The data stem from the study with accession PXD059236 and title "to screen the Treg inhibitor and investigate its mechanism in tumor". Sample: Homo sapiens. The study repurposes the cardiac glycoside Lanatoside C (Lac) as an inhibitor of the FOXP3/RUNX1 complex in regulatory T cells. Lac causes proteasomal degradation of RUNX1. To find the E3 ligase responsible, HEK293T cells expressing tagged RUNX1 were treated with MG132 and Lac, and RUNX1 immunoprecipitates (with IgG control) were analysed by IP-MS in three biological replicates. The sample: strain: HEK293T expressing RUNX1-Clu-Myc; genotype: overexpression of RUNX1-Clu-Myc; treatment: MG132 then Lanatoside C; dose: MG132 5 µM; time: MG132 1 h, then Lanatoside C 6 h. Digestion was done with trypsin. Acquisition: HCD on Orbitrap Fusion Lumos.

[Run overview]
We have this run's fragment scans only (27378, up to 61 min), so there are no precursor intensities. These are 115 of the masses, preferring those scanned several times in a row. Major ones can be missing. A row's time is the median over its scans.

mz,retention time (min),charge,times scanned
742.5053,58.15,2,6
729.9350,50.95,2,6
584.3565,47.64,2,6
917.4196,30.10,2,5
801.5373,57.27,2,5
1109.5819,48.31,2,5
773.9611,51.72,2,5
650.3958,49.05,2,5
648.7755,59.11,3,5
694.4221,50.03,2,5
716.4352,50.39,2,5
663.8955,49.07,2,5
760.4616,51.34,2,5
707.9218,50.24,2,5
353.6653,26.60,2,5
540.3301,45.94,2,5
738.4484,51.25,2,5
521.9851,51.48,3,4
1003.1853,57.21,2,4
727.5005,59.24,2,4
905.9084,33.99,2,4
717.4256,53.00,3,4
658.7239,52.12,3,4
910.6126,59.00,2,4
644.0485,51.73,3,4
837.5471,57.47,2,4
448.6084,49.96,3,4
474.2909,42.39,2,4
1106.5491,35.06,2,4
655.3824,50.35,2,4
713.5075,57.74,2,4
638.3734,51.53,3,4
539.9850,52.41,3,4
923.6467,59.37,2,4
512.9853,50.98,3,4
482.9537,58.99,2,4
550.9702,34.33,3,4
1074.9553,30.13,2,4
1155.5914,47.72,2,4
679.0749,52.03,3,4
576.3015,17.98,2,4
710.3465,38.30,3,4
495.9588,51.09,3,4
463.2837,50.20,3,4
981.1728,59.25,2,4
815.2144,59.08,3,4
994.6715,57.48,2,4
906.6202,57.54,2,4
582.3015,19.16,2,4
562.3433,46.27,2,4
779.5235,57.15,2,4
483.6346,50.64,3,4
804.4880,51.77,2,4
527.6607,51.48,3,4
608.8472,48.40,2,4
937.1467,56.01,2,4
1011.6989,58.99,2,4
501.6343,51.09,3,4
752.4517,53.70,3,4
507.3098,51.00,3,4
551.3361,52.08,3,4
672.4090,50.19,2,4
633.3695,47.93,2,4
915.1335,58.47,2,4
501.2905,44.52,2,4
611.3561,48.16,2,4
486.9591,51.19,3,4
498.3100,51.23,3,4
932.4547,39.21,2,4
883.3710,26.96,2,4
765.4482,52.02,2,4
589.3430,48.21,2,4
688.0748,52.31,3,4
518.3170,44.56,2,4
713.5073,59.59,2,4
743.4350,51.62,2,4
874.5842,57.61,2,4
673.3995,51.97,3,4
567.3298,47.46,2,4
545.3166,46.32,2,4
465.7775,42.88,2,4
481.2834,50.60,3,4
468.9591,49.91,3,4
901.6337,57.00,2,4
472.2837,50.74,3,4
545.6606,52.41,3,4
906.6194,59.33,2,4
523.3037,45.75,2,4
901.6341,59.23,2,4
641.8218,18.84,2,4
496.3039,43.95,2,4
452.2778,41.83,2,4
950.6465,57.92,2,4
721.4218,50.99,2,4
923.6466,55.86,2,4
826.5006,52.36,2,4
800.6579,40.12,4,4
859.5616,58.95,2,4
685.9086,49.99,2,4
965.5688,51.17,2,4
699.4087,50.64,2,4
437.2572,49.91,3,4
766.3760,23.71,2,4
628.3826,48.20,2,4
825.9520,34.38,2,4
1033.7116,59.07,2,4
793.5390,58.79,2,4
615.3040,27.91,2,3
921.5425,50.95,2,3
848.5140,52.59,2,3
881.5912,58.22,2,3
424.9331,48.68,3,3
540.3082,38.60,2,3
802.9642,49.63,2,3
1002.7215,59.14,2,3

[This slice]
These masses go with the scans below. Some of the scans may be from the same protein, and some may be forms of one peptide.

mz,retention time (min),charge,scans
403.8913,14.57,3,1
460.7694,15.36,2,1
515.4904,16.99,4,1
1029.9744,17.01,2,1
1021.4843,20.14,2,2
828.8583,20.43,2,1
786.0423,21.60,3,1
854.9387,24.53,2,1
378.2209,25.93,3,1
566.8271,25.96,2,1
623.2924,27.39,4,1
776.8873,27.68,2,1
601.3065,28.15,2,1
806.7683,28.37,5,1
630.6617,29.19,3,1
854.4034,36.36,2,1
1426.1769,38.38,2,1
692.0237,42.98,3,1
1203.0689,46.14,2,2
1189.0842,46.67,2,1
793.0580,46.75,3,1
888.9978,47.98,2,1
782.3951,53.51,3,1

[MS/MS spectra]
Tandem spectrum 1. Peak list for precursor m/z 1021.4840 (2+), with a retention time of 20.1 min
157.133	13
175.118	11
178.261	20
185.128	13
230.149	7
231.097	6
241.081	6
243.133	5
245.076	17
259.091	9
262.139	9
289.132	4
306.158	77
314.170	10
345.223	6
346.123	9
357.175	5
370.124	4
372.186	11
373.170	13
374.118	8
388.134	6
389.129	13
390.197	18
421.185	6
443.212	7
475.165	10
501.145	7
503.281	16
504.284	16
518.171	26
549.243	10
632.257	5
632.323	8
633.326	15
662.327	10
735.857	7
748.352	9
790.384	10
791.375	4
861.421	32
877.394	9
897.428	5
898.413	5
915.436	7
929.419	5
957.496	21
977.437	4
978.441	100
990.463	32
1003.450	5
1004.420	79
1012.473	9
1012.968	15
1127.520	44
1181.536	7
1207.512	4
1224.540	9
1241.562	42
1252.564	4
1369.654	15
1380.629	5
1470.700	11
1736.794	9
Putative peptide: ALEEETKNHEAQIQDMR (99%)
Protein: Myosin-10 (MYH10, P35580)
Identified fragments:
mz,ion
157.133,a2
175.118,y1
185.128,b2
230.149,TK internal
231.097,ET internal
241.081,EE-H2O internal
243.133,LE internal
259.091,EE internal
289.132,y2-NH3
306.158,y2
314.170,b3
357.175,IQD internal
370.124,EEE-H2O internal
388.134,EEE internal
421.185,y3
443.212,b4
549.243,y4
662.327,y5
735.857,y12++
790.384,y6
791.375,y13-H2O++
861.421,y7
897.428,b8-H2O
898.413,b8-NH3
915.436,b8
929.419,y15++
990.463,y8
1012.473,precursor-H2O++
1012.968,precursor-NH3++
1127.520,y9
1181.536,b10
1224.540,y10-NH3
1241.562,y10
1252.564,b11
1369.654,y11
1380.629,b12
1470.700,y12
1736.794,b15

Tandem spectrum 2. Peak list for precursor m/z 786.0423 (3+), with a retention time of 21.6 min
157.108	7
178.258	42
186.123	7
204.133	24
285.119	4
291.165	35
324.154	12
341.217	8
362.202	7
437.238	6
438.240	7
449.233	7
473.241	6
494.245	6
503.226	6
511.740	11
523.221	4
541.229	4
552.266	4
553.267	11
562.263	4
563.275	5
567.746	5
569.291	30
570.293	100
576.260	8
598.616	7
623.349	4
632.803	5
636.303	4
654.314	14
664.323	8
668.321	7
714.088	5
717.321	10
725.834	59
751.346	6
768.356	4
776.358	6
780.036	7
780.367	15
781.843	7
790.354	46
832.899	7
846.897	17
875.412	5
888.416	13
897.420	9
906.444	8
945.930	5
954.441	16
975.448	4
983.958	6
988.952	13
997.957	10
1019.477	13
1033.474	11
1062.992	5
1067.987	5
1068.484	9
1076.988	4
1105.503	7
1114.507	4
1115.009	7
Putative peptide: RHAEQERDELADEITNSASGK (99%)
Protein: Myosin-10 (MYH10, P35580)
Identified fragments:
mz,ion
186.123,y2-H2O
204.133,y2
291.165,y3
324.154,y7-NH3++
362.202,y4
449.233,y5
494.245,b4
503.226,b8-NH3++
511.740,b8++
563.275,y6
567.746,b9-NH3++
576.260,b9++
632.803,b10++
664.323,y7
668.321,b11++
717.321,b12-NH3++
725.834,b12++
751.346,b6
780.036,precursor-H2O+++
780.367,precursor-NH3+++
781.843,b13-NH3++
790.354,b13++
846.897,b14++
888.416,b15-H2O++
897.420,b15++
906.444,y9
945.930,b16-NH3++
954.441,b16++
988.952,b17-H2O++
997.957,b17++
1033.474,b18++
1067.987,b19-H2O++
1068.484,b19-NH3++
1076.988,b19++
1105.503,b20++

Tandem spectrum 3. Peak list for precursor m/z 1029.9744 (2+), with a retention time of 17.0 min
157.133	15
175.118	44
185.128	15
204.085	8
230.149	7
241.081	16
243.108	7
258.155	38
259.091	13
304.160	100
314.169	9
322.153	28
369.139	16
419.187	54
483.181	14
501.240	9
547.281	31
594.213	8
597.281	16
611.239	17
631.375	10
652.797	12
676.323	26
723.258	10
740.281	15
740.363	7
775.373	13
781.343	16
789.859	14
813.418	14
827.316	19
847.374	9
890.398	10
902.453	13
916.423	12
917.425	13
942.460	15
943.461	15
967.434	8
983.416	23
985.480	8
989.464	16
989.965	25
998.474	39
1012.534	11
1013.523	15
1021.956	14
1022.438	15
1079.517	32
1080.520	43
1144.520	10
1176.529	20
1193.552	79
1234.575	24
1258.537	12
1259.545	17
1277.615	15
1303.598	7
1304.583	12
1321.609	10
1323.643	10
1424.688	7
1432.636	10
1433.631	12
Putative peptide: ALEEETKN(deam)HEAQIQDM(ox)R (40%); alternatively anything else (60%)
Protein: Myosin-10 (MYH10, P35580), if the peptide is right
Identified fragments:
mz,ion
157.133,a2
175.118,y1
185.128,b2
258.155,y2-CH4SO
314.169,b3
322.153,y2
501.240,y4-CH4SO
813.418,y7-CH4SO
916.423,b8
917.425,b8 iso1
942.460,y8-CH4SO
943.461,y8-CH4SO iso1
1079.517,y9-CH4SO
1080.520,y9-CH4SO iso1
1258.537,y10
1259.545,y10 iso1

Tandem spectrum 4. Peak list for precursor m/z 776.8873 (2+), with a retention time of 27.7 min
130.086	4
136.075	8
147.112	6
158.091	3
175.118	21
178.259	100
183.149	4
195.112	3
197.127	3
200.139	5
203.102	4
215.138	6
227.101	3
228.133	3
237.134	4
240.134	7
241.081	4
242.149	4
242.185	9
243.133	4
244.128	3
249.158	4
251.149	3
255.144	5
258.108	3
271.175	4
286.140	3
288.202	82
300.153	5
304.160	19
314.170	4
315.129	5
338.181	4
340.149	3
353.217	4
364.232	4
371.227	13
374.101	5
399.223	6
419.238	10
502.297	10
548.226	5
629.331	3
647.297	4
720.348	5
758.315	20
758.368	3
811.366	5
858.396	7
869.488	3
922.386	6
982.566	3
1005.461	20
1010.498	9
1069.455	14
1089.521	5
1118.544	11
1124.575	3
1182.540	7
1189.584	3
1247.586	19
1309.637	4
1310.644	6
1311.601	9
Putative peptide: LKEIFM(ox)QVEDER (99%)
Protein: Myosin-10 (MYH10, P35580)
Identified fragments:
mz,ion
158.091,y1-NH3
175.118,y1
242.185,b2
304.160,y2
353.217,b3-H2O
371.227,b3
548.226,y4
647.297,y5
720.348,y11++
858.396,y7-CH4SO
922.386,y7
1005.461,y8-CH4SO
1069.455,y8
1118.544,y9-CH4SO
1182.540,y9
1247.586,y10-CH4SO

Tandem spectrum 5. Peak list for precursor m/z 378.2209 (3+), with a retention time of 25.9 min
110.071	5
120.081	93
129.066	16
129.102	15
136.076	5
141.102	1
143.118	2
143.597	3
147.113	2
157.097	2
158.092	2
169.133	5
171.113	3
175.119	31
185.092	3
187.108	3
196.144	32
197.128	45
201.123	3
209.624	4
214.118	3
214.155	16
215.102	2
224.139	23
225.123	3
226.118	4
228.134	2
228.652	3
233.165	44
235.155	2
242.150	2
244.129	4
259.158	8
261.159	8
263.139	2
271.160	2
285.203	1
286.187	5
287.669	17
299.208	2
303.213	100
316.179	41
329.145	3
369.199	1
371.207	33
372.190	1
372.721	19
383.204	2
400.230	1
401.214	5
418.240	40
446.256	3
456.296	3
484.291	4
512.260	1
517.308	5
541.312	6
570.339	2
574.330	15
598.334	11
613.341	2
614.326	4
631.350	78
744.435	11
Putative peptide: QIFLGGVDKR (99%)
Protein: ADP/ATP translocase 2 (SLC25A5, P05141)
Identified fragments:
mz,ion
120.081,Imm-F
129.102,GV-CO internal
143.118,LG-CO internal
143.597,y2-NH3++
157.097,GV internal
158.092,y1-NH3
171.113,LG internal
175.119,y1
187.108,VD-CO internal
209.624,y3++
214.118,GGV internal
214.155,a2
215.102,VD internal
224.139,b2-H2O
225.123,b2-NH3
228.134,LGG internal
233.165,IF-CO internal
242.150,b2
244.129,DK internal
259.158,y4++
261.159,IF internal
285.203,y2-H2O
286.187,y2-NH3
287.669,y5++
303.213,y2
316.179,y6++
329.145,GGVD internal
371.207,b3-H2O
372.190,b3-NH3
372.721,y7++
400.230,y3-H2O
401.214,y3-NH3
418.240,y3
446.256,y8++
484.291,b4-H2O
517.308,y4
541.312,b5-H2O
574.330,y5
598.334,b6-H2O
613.341,y6-H2O
614.326,y6-NH3
631.350,y6
744.435,y7

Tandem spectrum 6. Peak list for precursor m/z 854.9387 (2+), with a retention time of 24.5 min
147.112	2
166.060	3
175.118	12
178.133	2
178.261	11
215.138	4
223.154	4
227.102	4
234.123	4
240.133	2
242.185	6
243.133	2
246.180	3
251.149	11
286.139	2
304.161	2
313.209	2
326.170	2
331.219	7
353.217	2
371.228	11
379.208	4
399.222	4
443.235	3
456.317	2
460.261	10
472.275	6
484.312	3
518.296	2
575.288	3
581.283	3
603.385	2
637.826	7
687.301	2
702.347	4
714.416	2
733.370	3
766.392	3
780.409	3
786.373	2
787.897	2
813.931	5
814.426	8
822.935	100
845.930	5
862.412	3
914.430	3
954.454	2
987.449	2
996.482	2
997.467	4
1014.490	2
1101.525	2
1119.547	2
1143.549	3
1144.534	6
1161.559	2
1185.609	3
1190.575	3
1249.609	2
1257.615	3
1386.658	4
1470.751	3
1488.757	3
Against scan 4, this peptide measures about 156.10 Da heavier. Recurring here: scan 4's b2, b3 and y1. Moved by the same mass: that scan's y2 to 460.261 (y3 here).
Putative peptide: LKEIFM(ox)QVEDERR (99%)
Protein: Myosin-10 (MYH10, P35580)
Identified fragments:
mz,ion
175.118,y1
242.185,b2
313.209,y2-H2O
331.219,y2
353.217,b3-H2O
371.228,b3
443.235,y3-NH3
456.317,a4
460.261,y3
484.312,b4
518.296,KEIF internal
575.288,y4
687.301,y5-NH3
714.416,b6-CH4SO
786.373,y6-NH3
822.935,precursor-CH4SO++
845.930,precursor-H2O++
914.430,y7-NH3
1014.490,y8-CH4SO
1161.559,y9-CH4SO
1185.609,b10-CH4SO
1249.609,b10
1470.751,b12-CH4SO

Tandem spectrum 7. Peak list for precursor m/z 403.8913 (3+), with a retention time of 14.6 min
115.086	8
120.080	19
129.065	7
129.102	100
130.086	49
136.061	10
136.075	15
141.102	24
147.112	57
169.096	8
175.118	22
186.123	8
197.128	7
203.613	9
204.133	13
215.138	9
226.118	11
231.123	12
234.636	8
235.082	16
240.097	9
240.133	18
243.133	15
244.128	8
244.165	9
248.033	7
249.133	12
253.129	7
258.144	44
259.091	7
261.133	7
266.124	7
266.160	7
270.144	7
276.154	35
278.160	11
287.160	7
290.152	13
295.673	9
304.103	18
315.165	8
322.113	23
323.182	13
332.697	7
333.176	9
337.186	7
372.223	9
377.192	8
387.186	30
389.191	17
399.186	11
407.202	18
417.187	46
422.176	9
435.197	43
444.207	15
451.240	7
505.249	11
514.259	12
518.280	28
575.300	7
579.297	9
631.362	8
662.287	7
Putative peptide: K(cam)HQQLLEEK (70%); alternatively anything else (30%)
Protein: Myosin-10 (MYH10, P35580), if the peptide is right
Identified fragments:
mz,ion
129.102,y1-H2O
130.086,y1-NH3
147.112,y1
258.144,y2-H2O
276.154,y2
290.152,b4++
323.182,b2
387.186,y3-H2O
451.240,b3
518.280,y4
579.297,b4
631.362,y5

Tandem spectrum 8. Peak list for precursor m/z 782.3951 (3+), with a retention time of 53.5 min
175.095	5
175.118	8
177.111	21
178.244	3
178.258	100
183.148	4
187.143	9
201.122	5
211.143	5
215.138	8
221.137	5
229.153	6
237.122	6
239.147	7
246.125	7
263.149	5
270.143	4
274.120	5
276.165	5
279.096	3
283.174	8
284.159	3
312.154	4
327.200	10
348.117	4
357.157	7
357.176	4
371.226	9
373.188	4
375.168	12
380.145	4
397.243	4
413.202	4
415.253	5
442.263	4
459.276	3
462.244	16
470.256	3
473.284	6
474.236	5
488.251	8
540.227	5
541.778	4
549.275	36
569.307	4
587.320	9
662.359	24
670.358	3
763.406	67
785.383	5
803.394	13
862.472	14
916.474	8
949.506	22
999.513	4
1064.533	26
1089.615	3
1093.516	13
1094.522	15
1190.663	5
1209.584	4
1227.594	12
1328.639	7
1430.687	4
Putative peptide: LTC(cam)LVTDLTTYDSVTISWTR (99%)
Protein: Immunoglobulin heavy constant mu (IGHM, P01871) (or a close relative)
Identified fragments:
mz,ion
175.118,y1
187.143,a2
201.122,VT internal
215.138,b2
246.125,C(cam)L-CO internal
274.120,C(cam)L internal
276.165,y2
279.096,YD internal
357.157,b3-H2O
373.188,C(cam)LV internal
375.168,b3
380.145,TYD internal
462.244,y3
474.236,TC(cam)LV internal
488.251,b4
549.275,y4
569.307,b5-H2O
587.320,b5
662.359,y5
670.358,b6-H2O
763.406,y6
785.383,b7-H2O
803.394,b7
862.472,y7
916.474,b8
949.506,y8
999.513,b9-H2O
1064.533,y9
1209.584,y10-H2O
1227.594,y10
1328.639,y11

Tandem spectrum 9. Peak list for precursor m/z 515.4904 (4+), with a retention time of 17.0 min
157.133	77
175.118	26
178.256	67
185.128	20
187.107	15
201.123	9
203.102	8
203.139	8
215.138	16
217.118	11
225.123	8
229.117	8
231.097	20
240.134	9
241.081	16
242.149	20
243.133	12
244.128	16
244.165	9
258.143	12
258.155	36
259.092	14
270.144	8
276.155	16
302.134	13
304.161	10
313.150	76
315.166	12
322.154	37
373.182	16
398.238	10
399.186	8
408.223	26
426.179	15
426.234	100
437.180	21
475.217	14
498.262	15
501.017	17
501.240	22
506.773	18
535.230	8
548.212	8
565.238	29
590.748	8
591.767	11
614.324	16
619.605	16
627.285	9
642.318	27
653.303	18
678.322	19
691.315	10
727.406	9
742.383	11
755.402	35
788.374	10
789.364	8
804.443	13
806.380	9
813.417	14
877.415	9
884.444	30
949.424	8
Putative peptide: ALEEETKN(deam)HEAQIQDM(ox)R (90%)
Protein: Myosin-10 (MYH10, P35580)
Identified fragments:
mz,ion
157.133,a2
175.118,y1
185.128,b2
258.155,y2-CH4SO
322.154,y2
373.182,y3-CH4SO
437.180,y3
501.240,y4-CH4SO
548.212,y4-NH3
565.238,y4
591.767,b10++
614.324,y5-CH4SO
627.285,b11++
678.322,y5
691.315,b12++
742.383,y6-CH4SO
788.374,y6-H2O
806.380,y6
813.417,y7-CH4SO
877.415,y7

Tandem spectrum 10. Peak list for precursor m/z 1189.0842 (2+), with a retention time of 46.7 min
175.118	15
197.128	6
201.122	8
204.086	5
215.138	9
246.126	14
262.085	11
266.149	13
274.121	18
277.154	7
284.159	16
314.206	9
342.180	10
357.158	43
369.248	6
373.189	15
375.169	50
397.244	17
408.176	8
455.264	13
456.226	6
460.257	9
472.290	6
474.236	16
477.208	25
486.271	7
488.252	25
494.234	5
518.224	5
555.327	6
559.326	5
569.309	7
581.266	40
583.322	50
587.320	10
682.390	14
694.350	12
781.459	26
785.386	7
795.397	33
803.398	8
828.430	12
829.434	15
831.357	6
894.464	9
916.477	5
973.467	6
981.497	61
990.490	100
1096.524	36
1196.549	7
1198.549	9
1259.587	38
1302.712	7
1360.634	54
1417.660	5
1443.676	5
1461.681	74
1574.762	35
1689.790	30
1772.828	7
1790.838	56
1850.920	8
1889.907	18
Against scan 8, the neutral mass is about 31.99 Da heavier. Shared peaks include scan 8's b2, b3, b4, b5, b7, b8 and y1. Moved by the same mass: scan 8's y3 to 494.234, y4 to 581.266, y5 to 694.350, y6 to 795.397, y7 to 894.464.
Putative peptide: LTC(cam)LVTDLTTYDSVTISW(diox)TR (90%)
Protein: Immunoglobulin heavy constant mu (IGHM, P01871) (or a close relative)
Identified fragments:
mz,ion
175.118,y1
197.128,b2-H2O
201.122,VT internal
215.138,b2
246.126,C(cam)L-CO internal
262.085,TC(cam) internal
274.121,C(cam)L internal
314.206,LVT internal
357.158,b3-H2O
373.189,C(cam)LV internal
375.169,b3
460.257,a4
474.236,TC(cam)LV internal
477.208,y3-NH3
488.252,b4
494.234,y3
559.326,a5
569.309,b5-H2O
581.266,y4
587.320,b5
694.350,y5
785.386,b7-H2O
795.397,y6
803.398,b7
894.464,y7
916.477,b8
981.497,y8
1096.524,y9
1259.587,y10
1360.634,y11
1443.676,y12-H2O
1461.681,y12
1574.762,y13
1689.790,y14
1772.828,y15-H2O
1790.838,y15
1889.907,y16

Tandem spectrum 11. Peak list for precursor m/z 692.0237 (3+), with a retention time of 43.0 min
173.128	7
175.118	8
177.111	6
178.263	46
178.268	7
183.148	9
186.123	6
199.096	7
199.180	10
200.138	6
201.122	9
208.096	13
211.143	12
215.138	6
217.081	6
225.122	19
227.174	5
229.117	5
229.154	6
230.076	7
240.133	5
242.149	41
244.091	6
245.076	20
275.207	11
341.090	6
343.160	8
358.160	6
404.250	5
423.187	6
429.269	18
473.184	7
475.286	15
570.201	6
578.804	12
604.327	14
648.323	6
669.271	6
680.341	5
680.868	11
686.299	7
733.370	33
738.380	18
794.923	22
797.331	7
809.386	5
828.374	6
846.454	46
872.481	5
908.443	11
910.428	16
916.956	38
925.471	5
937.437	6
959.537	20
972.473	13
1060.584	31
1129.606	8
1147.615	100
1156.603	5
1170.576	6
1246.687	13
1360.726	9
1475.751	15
Putative peptide: LQN(deam)ELDNVSTLLEEAEKK (98%)
Protein: Myosin-10 (MYH10, P35580)
Identified fragments:
mz,ion
199.180,LL-CO internal
201.122,LD-CO internal
215.138,TL internal
217.081,N(deam)E-CO internal
225.122,b2-NH3
227.174,LL internal
229.117,LD internal
230.076,DN internal
242.149,b2
244.091,QN(deam) internal
245.076,N(deam)E internal
275.207,y2
343.160,LDN internal
358.160,N(deam)EL internal
404.250,y3
473.184,N(deam)ELD internal
475.286,y4
604.327,y5
680.868,y12++
733.370,y6
738.380,y13++
794.923,y14++
828.374,b7
846.454,y7
908.443,y16-NH3++
916.956,y16++
959.537,y8
972.473,y17-NH3++
1060.584,y9
1129.606,y10-H2O
1147.615,y10
1246.687,y11
1360.726,y12
1475.751,y13

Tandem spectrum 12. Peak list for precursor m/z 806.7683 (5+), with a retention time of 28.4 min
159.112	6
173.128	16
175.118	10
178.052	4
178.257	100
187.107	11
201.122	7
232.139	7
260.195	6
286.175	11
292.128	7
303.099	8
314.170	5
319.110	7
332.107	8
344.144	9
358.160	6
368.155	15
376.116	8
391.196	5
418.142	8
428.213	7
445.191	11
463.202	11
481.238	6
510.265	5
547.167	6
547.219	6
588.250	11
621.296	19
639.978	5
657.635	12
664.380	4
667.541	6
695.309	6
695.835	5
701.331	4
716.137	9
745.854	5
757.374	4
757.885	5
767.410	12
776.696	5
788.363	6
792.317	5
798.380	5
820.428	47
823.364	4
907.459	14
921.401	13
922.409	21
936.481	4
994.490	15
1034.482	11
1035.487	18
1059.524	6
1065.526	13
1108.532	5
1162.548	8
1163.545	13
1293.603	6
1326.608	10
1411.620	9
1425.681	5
Putative peptide: QVIN(deam)EGEEPENFFWVGIGAQKPYDDDAEYM(ox)KHTR (15%); alternatively MAGFEPSGVIC(cam)EVM(ox)NDDGTMSRRTELEAFAAEHNIK at M+1 (10%); alternatively QVINEGEEPEN(deam)FFWVGIGAQKPYDDDAEYM(ox)KHTR (10%); alternatively anything else (65%)
Protein: Protein flightless-1 homolog (FLII, Q13045), if the peptide is right
Identified fragments (best match):
mz,ion
175.118,y1
1034.482,y8-NH3

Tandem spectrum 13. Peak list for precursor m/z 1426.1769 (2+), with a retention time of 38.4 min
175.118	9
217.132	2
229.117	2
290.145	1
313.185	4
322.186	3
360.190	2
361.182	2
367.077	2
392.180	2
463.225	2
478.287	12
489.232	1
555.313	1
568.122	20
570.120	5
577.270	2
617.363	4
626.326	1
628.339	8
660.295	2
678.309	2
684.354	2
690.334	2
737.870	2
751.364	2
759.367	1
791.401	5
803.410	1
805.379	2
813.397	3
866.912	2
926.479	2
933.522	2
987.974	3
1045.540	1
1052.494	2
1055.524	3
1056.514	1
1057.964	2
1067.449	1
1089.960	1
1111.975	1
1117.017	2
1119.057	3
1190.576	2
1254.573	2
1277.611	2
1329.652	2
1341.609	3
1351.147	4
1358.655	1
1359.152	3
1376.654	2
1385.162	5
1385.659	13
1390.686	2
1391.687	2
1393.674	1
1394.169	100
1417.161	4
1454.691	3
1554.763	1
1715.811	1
Putative peptide: IAQLEEELEEEQSNM(ox)ELLNDRFR (90%)
Protein: Myosin-10 (MYH10, P35580)
Identified fragments:
mz,ion
175.118,y1
313.185,b3
322.186,y2
478.287,y3
555.313,b5
684.354,b6
690.334,y5-NH3
803.410,y6-NH3
813.397,b7
926.479,b8
933.522,y7
1045.540,y8-NH3
1055.524,b9
1394.169,precursor-CH4SO++
1417.161,precursor-H2O++

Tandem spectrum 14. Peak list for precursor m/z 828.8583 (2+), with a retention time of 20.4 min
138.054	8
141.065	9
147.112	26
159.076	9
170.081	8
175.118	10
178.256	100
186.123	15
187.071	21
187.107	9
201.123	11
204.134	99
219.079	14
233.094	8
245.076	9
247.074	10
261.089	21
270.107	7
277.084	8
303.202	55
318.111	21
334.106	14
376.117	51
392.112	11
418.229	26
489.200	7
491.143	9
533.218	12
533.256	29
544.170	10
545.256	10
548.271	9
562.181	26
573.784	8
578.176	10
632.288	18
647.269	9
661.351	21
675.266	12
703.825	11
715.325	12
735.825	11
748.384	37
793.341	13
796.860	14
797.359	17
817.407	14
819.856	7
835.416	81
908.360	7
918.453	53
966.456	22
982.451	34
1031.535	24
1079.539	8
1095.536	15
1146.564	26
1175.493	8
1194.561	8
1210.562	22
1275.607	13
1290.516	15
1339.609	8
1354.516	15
Putative peptide: ADMEDLM(ox)SSKDDVGK (99%)
Protein: Myosin-10 (MYH10, P35580)
Identified fragments:
mz,ion
147.112,y1
159.076,a2
186.123,y2-H2O
187.071,b2
187.107,y2-NH3
204.134,y2
219.079,DM-CO internal
233.094,ME-CO internal
245.076,ED internal
247.074,DM internal
261.089,ME internal
303.202,y3
318.111,b3
376.117,DME internal
418.229,y4
489.200,MEDL internal
491.143,DMED internal
533.256,y5
544.170,b5-H2O
548.271,y10++
562.181,b5
647.269,a6
661.351,y6
675.266,b6
703.825,y13-CH4SO++
735.825,y13++
748.384,y7
793.341,y14++
796.860,precursor-CH4SO++
797.359,precursor-CH4SO++ iso1
817.407,y8-H2O
819.856,precursor-H2O++
835.416,y8
918.453,y9-CH4SO
982.451,y9
1031.535,y10-CH4SO
1095.536,y10
1146.564,y11-CH4SO
1175.493,b11-CH4SO
1210.562,y11
1275.607,y12-CH4SO
1290.516,b12-CH4SO
1339.609,y12
1354.516,b12

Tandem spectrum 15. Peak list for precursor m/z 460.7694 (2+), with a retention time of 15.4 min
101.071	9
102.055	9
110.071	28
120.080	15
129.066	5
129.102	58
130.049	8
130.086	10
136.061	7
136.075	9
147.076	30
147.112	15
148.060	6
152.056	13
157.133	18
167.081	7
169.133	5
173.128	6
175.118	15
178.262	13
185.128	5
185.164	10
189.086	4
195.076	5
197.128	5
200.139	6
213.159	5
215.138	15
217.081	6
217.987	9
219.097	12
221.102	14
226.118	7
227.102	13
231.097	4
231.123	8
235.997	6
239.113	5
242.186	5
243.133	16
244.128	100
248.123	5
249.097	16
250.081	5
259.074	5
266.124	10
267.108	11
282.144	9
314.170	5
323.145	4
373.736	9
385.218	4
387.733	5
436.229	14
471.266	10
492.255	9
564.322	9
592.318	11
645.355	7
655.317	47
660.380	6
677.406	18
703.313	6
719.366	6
Putative peptide: KDLKNFR (90%)
Protein: Spastin (SPAST, Q9UBP0)
Identified fragments:
mz,ion
120.080,Imm-F
175.118,y1
226.118,b2-H2O
227.102,b2-NH3
244.128,b2
436.229,y3
564.322,y4
660.380,y5-NH3
677.406,y5

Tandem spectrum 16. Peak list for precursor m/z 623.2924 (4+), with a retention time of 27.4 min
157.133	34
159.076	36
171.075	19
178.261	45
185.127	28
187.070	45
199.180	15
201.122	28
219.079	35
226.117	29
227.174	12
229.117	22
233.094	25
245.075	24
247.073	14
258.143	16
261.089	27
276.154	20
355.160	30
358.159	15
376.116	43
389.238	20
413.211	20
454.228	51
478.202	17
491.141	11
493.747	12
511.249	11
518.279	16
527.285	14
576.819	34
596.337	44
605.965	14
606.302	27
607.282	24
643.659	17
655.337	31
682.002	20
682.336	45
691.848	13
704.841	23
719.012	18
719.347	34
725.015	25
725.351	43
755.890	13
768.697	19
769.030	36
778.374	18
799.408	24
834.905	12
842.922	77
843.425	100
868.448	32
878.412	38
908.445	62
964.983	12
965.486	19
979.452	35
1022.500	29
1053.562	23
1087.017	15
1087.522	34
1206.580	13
Putative peptide: ADMEDLMSSKDDVGKNVHELEK (99%)
Protein: Myosin-10 (MYH10, P35580)
Identified fragments:
mz,ion
159.076,a2
187.070,b2
258.143,y2-H2O
276.154,y2
358.159,EDL internal
376.116,DME internal
389.238,y3
491.141,DMED internal
518.279,y4
527.285,y9++
576.819,y10++
605.965,y16+++
606.302,y16+++ iso1
643.659,y17+++
655.337,y5
682.002,y18+++
682.336,y18+++ iso1
691.848,y12++
725.015,y19+++
725.351,y19+++ iso1
755.890,y13++
768.697,y20+++
769.030,y20+++ iso1
799.408,y14++
842.922,y15++
843.425,y15++ iso1
868.448,y7
908.445,y16++
964.983,y17++
965.486,y17++ iso1
1022.500,y18++
1053.562,y9
1087.017,y19++
1087.522,y19++ iso1

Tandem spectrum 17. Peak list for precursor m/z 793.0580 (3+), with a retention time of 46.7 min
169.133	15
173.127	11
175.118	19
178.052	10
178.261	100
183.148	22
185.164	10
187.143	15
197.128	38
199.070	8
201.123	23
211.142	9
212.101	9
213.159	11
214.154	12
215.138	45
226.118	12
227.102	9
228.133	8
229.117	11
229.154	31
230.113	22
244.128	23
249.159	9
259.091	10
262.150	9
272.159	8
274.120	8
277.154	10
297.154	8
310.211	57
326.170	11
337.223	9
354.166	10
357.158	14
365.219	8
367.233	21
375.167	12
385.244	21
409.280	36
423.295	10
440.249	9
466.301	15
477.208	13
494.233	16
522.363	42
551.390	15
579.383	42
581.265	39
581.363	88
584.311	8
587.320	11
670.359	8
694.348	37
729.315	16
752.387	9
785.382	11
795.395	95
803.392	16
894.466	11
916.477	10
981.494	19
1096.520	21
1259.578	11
The same neutral mass as scan 10, in a different charge state and at about the same time. Shared peaks include that scan's y3, y4, y5, y6, y7, y8, y9 and y10.
Putative peptide: LTC(cam)LVTDLTTYDSVTISW(diox)TR (90%)
Protein: Immunoglobulin heavy constant mu (IGHM, P01871) (or a close relative)
Identified fragments:
mz,ion
175.118,y1
187.143,a2
197.128,b2-H2O
215.138,b2
357.158,b3-H2O
375.167,b3
477.208,y3-NH3
494.233,y3
581.265,y4
587.320,b5
670.359,b6-H2O
694.348,y5
785.382,b7-H2O
795.395,y6
803.392,b7
894.466,y7
916.477,b8
981.494,y8
1096.520,y9
1259.578,y10

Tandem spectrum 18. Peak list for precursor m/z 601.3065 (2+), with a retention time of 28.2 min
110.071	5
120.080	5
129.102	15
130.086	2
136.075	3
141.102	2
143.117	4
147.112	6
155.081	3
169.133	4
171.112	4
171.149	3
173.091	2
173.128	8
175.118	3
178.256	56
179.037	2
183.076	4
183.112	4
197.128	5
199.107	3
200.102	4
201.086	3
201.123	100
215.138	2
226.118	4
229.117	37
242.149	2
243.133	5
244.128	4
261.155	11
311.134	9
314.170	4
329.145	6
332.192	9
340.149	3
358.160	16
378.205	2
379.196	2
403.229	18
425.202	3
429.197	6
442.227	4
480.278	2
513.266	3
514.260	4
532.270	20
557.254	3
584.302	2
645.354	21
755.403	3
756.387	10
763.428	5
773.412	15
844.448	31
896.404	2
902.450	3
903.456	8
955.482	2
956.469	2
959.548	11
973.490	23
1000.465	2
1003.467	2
Putative peptide: DLEAQIEAANK (99%)
Protein: Myosin-10 (MYH10, P35580)
Identified fragments:
mz,ion
129.102,y1-H2O
130.086,y1-NH3
147.112,y1
173.091,EA-CO internal
183.076,EA-H2O internal
200.102,AQ internal
201.086,EA internal
201.123,a2
215.138,LE-CO internal
229.117,b2
242.149,QI internal
243.133,LE internal
244.128,y2-NH3
261.155,y2
311.134,EAQ-H2O internal
314.170,LEA internal
329.145,EAQ internal
332.192,y3
340.149,b3-H2O
358.160,b3
378.205,y7-H2O++
403.229,y4
429.197,b4
442.227,LEAQ internal
514.260,y5-H2O
532.270,y5
557.254,b5
645.354,y6
755.403,y7-H2O
756.387,y7-NH3
773.412,y7
844.448,y8
955.482,y9-H2O
956.469,y9-NH3
973.490,y9

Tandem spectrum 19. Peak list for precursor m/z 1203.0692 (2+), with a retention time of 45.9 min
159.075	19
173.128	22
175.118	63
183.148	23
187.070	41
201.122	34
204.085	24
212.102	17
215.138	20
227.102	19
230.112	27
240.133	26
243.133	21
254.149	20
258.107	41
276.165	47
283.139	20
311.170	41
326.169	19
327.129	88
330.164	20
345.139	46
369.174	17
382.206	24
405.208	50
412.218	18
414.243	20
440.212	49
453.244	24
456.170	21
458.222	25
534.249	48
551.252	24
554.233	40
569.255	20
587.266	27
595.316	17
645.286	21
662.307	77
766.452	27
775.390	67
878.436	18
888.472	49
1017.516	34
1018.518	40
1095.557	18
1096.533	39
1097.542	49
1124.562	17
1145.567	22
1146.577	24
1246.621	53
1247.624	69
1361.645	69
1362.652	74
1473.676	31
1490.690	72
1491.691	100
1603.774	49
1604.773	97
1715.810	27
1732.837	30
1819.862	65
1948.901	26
Putative peptide: DAASLESQLQ(deam)DTQELLQEETR (95%)
Protein: Myosin-10 (MYH10, P35580)
Identified fragments:
mz,ion
159.075,a2
173.128,SL-CO internal
175.118,y1
187.070,b2
201.122,SL internal
215.138,LE-CO internal
230.112,a3
243.133,LE internal
258.107,b3
276.165,y2
327.129,b4-H2O
330.164,SLE internal
345.139,b4
405.208,y3
440.212,b5-H2O
458.222,b5
534.249,y4
569.255,b6-H2O
587.266,b6
645.286,y5-NH3
662.307,y5
775.390,y6
888.472,y7
1017.516,y8
1018.518,y8 iso1
1145.567,y9
1146.577,y9 iso1
1246.621,y10
1247.624,y10 iso1
1361.645,y11
1362.652,y11 iso1
1473.676,y12-NH3
1490.690,y12
1491.691,y12 iso1
1603.774,y13

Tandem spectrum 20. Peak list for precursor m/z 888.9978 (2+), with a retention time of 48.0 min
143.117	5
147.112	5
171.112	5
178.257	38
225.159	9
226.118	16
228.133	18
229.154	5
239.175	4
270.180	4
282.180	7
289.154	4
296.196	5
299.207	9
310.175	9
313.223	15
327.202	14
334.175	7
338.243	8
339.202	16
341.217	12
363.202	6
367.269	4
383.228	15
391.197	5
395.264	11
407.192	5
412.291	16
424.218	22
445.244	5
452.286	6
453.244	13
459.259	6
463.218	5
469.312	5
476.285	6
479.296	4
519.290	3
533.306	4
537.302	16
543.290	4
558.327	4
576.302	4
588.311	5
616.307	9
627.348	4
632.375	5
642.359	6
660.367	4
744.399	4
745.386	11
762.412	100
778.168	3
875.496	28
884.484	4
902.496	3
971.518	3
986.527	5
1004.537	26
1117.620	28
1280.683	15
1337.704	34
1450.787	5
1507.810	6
Putative peptide: VGLGLGYLELPQINYK (99%)
Protein: Protein flightless-1 homolog (FLII, Q13045)
Identified fragments:
mz,ion
143.117,GL-CO internal
147.112,y1
171.112,GL internal
226.118,PQ internal
228.133,IN internal
270.180,b3
299.207,a4
310.175,y2
327.202,b4
334.175,LGY internal
339.202,LPQ internal
341.217,GLGL internal
391.197,INY internal
407.192,y3-NH3
424.218,y3
452.286,LPQI internal
453.244,PQIN internal
463.218,GYLE internal
479.296,b6-H2O
519.290,y4-H2O
537.302,y4
616.307,PQINY internal
632.375,a7
642.359,b7-H2O
660.367,b7
745.386,y6-NH3
762.412,y6
875.496,y7
884.484,b9-H2O
902.496,b9
986.527,y8-H2O
1004.537,y8
1117.620,y9
1280.683,y10
1337.704,y11
1450.787,y12
1507.810,y13

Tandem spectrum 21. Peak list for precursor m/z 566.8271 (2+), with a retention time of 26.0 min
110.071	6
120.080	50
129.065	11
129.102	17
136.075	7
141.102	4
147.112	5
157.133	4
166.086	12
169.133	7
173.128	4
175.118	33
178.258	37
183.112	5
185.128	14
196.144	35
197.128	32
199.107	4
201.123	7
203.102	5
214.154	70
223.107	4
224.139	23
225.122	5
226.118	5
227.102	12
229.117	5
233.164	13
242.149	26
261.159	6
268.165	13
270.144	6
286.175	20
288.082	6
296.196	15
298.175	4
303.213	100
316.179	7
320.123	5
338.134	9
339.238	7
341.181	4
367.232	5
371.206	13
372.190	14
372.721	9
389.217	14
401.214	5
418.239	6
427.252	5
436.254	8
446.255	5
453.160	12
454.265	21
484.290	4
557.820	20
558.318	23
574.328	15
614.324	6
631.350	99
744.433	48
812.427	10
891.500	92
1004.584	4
Same neutral mass as scan 5, at another charge and at about the same time. Recurring here: scan 5's y2, y3, y5, y6, y6++, y7, y7++ and y8++.
Putative peptide: QIFLGGVDKR (99%)
Protein: ADP/ATP translocase 2 (SLC25A5, P05141)
Identified fragments:
mz,ion
120.080,Imm-F
175.118,y1
214.154,a2
224.139,b2-H2O
225.122,b2-NH3
233.164,IF-CO internal
242.149,b2
261.159,IF internal
303.213,y2
316.179,y6++
371.206,b3-H2O
372.190,b3-NH3
372.721,y7++
389.217,b3
401.214,y3-NH3
418.239,y3
446.255,y8++
484.290,b4-H2O
557.820,precursor-H2O++
558.318,precursor-H2O++ iso1
574.328,y5
614.324,y6-NH3
631.350,y6
744.433,y7
812.427,b8-H2O
891.500,y8
1004.584,y9

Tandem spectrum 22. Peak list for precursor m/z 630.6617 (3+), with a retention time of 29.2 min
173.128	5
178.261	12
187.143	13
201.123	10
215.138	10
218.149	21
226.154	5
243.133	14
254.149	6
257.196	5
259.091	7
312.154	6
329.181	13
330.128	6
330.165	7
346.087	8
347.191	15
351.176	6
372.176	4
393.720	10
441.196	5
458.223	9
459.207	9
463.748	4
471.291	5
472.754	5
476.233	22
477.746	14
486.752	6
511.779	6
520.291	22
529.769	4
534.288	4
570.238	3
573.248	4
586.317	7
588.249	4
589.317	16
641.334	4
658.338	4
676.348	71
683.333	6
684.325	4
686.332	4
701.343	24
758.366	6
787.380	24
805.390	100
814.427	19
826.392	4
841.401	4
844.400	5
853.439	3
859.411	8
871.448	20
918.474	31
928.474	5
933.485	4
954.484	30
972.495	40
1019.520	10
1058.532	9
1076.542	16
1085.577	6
Putative peptide: KKVDDDLGTIESLEEAK (99%)
Protein: Myosin-10 (MYH10, P35580)
Identified fragments:
mz,ion
187.143,TI-CO internal
201.123,y2-NH3
215.138,TI internal
218.149,y2
243.133,IE internal
257.196,b2
259.091,EE internal
329.181,y3-H2O
330.128,VDD internal
330.165,y3-NH3
346.087,DDD internal
347.191,y3
351.176,b6++
372.176,LEE internal
458.223,y4-H2O
459.207,y4-NH3
471.291,b4
476.233,y4
477.746,b9-H2O++
486.752,b9++
529.769,y10-H2O++
534.288,b10-H2O++
586.317,b5
589.317,y5
658.338,y6-H2O
676.348,y6
683.333,b6-H2O
701.343,b6
787.380,y7-H2O
805.390,y7
814.427,b7
853.439,b8-H2O
871.448,b8
918.474,y8
954.484,b9-H2O
972.495,b9
1019.520,y9
1058.532,y10-H2O
1076.542,y10
1085.577,b10

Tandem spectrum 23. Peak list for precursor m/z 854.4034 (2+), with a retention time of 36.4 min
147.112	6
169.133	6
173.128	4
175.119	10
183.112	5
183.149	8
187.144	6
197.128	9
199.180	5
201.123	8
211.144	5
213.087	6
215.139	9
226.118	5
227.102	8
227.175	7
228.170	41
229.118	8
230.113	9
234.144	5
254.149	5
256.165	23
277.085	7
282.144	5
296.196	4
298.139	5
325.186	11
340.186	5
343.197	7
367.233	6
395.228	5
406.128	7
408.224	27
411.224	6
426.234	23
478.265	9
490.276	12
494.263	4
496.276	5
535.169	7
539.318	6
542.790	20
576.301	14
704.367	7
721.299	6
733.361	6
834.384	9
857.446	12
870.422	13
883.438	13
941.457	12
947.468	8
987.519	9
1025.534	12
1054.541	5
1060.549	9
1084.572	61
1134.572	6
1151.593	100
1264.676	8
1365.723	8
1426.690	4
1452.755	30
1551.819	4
Putative peptide: M(ox)EEEILLLEDQN(deam)SK (50%); alternatively M(ox)EEEILLLEDQ(deam)NSK (40%)
The peaks do not settle the modification site.
Protein: Myosin-10 (MYH10, P35580)
Identified fragments (best match):
mz,ion
147.112,y1
213.087,b2-CH4SO
234.144,y2
277.085,b2
406.128,b3
535.169,b4
721.299,y6
834.384,y7
947.468,y8
1060.549,y9

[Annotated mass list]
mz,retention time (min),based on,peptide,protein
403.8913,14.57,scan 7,K(cam)HQQLLEEK (uncertain),"MYH10, if the peptide is right"
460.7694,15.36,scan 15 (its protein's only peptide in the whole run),KDLKNFR,SPAST (rests on one peptide)
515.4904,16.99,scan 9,ALEEETKN(deam)HEAQIQDM(ox)R,MYH10
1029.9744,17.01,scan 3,ALEEETKN(deam)HEAQIQDM(ox)R (only a guess),"MYH10, if the peptide is right"
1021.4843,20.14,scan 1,ALEEETKNHEAQIQDMR,MYH10
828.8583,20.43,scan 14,ADMEDLM(ox)SSKDDVGK,MYH10
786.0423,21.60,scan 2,RHAEQERDELADEITNSASGK,MYH10
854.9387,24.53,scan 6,LKEIFM(ox)QVEDERR,MYH10
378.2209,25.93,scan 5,QIFLGGVDKR,SLC25A5
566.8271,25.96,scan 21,QIFLGGVDKR,SLC25A5
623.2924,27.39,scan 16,ADMEDLMSSKDDVGKNVHELEK,MYH10
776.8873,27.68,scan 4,LKEIFM(ox)QVEDER,MYH10
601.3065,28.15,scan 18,DLEAQIEAANK,MYH10
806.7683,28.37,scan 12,QVIN(deam)EGEEPENFFWVGIGAQKPYDDDAEYM(ox)KHTR (only a guess),"FLII, if the peptide is right"
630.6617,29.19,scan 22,KKVDDDLGTIESLEEAK,MYH10
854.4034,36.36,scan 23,M(ox)EEEILLLEDQN(deam)SK (site uncertain),MYH10
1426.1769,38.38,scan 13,IAQLEEELEEEQSNM(ox)ELLNDRFR,MYH10
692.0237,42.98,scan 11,LQN(deam)ELDNVSTLLEEAEKK,MYH10
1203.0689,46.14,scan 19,DAASLESQLQ(deam)DTQELLQEETR,MYH10
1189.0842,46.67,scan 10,LTC(cam)LVTDLTTYDSVTISW(diox)TR,IGHM (or a close relative)
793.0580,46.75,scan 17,LTC(cam)LVTDLTTYDSVTISW(diox)TR,IGHM (or a close relative)
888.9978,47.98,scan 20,VGLGLGYLELPQINYK,FLII
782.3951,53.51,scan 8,LTC(cam)LVTDLTTYDSVTISWTR,IGHM (or a close relative)

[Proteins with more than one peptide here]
- Scans 1, 2, 4, 6, 9, 11, 13, 14, 16, 18, 19, 22 and 23: 12 peptides of Myosin-10 (MYH10, P35580). These scans cover residues 983-996, 1182-1198, 1285-1302, 1309-1329, 1378-1394, 1511-1532, 1628-1638, 1704-1724, 1738-1760 and 1851-1863 of its 1976 residues. Scans 3 and 7 may belong here too.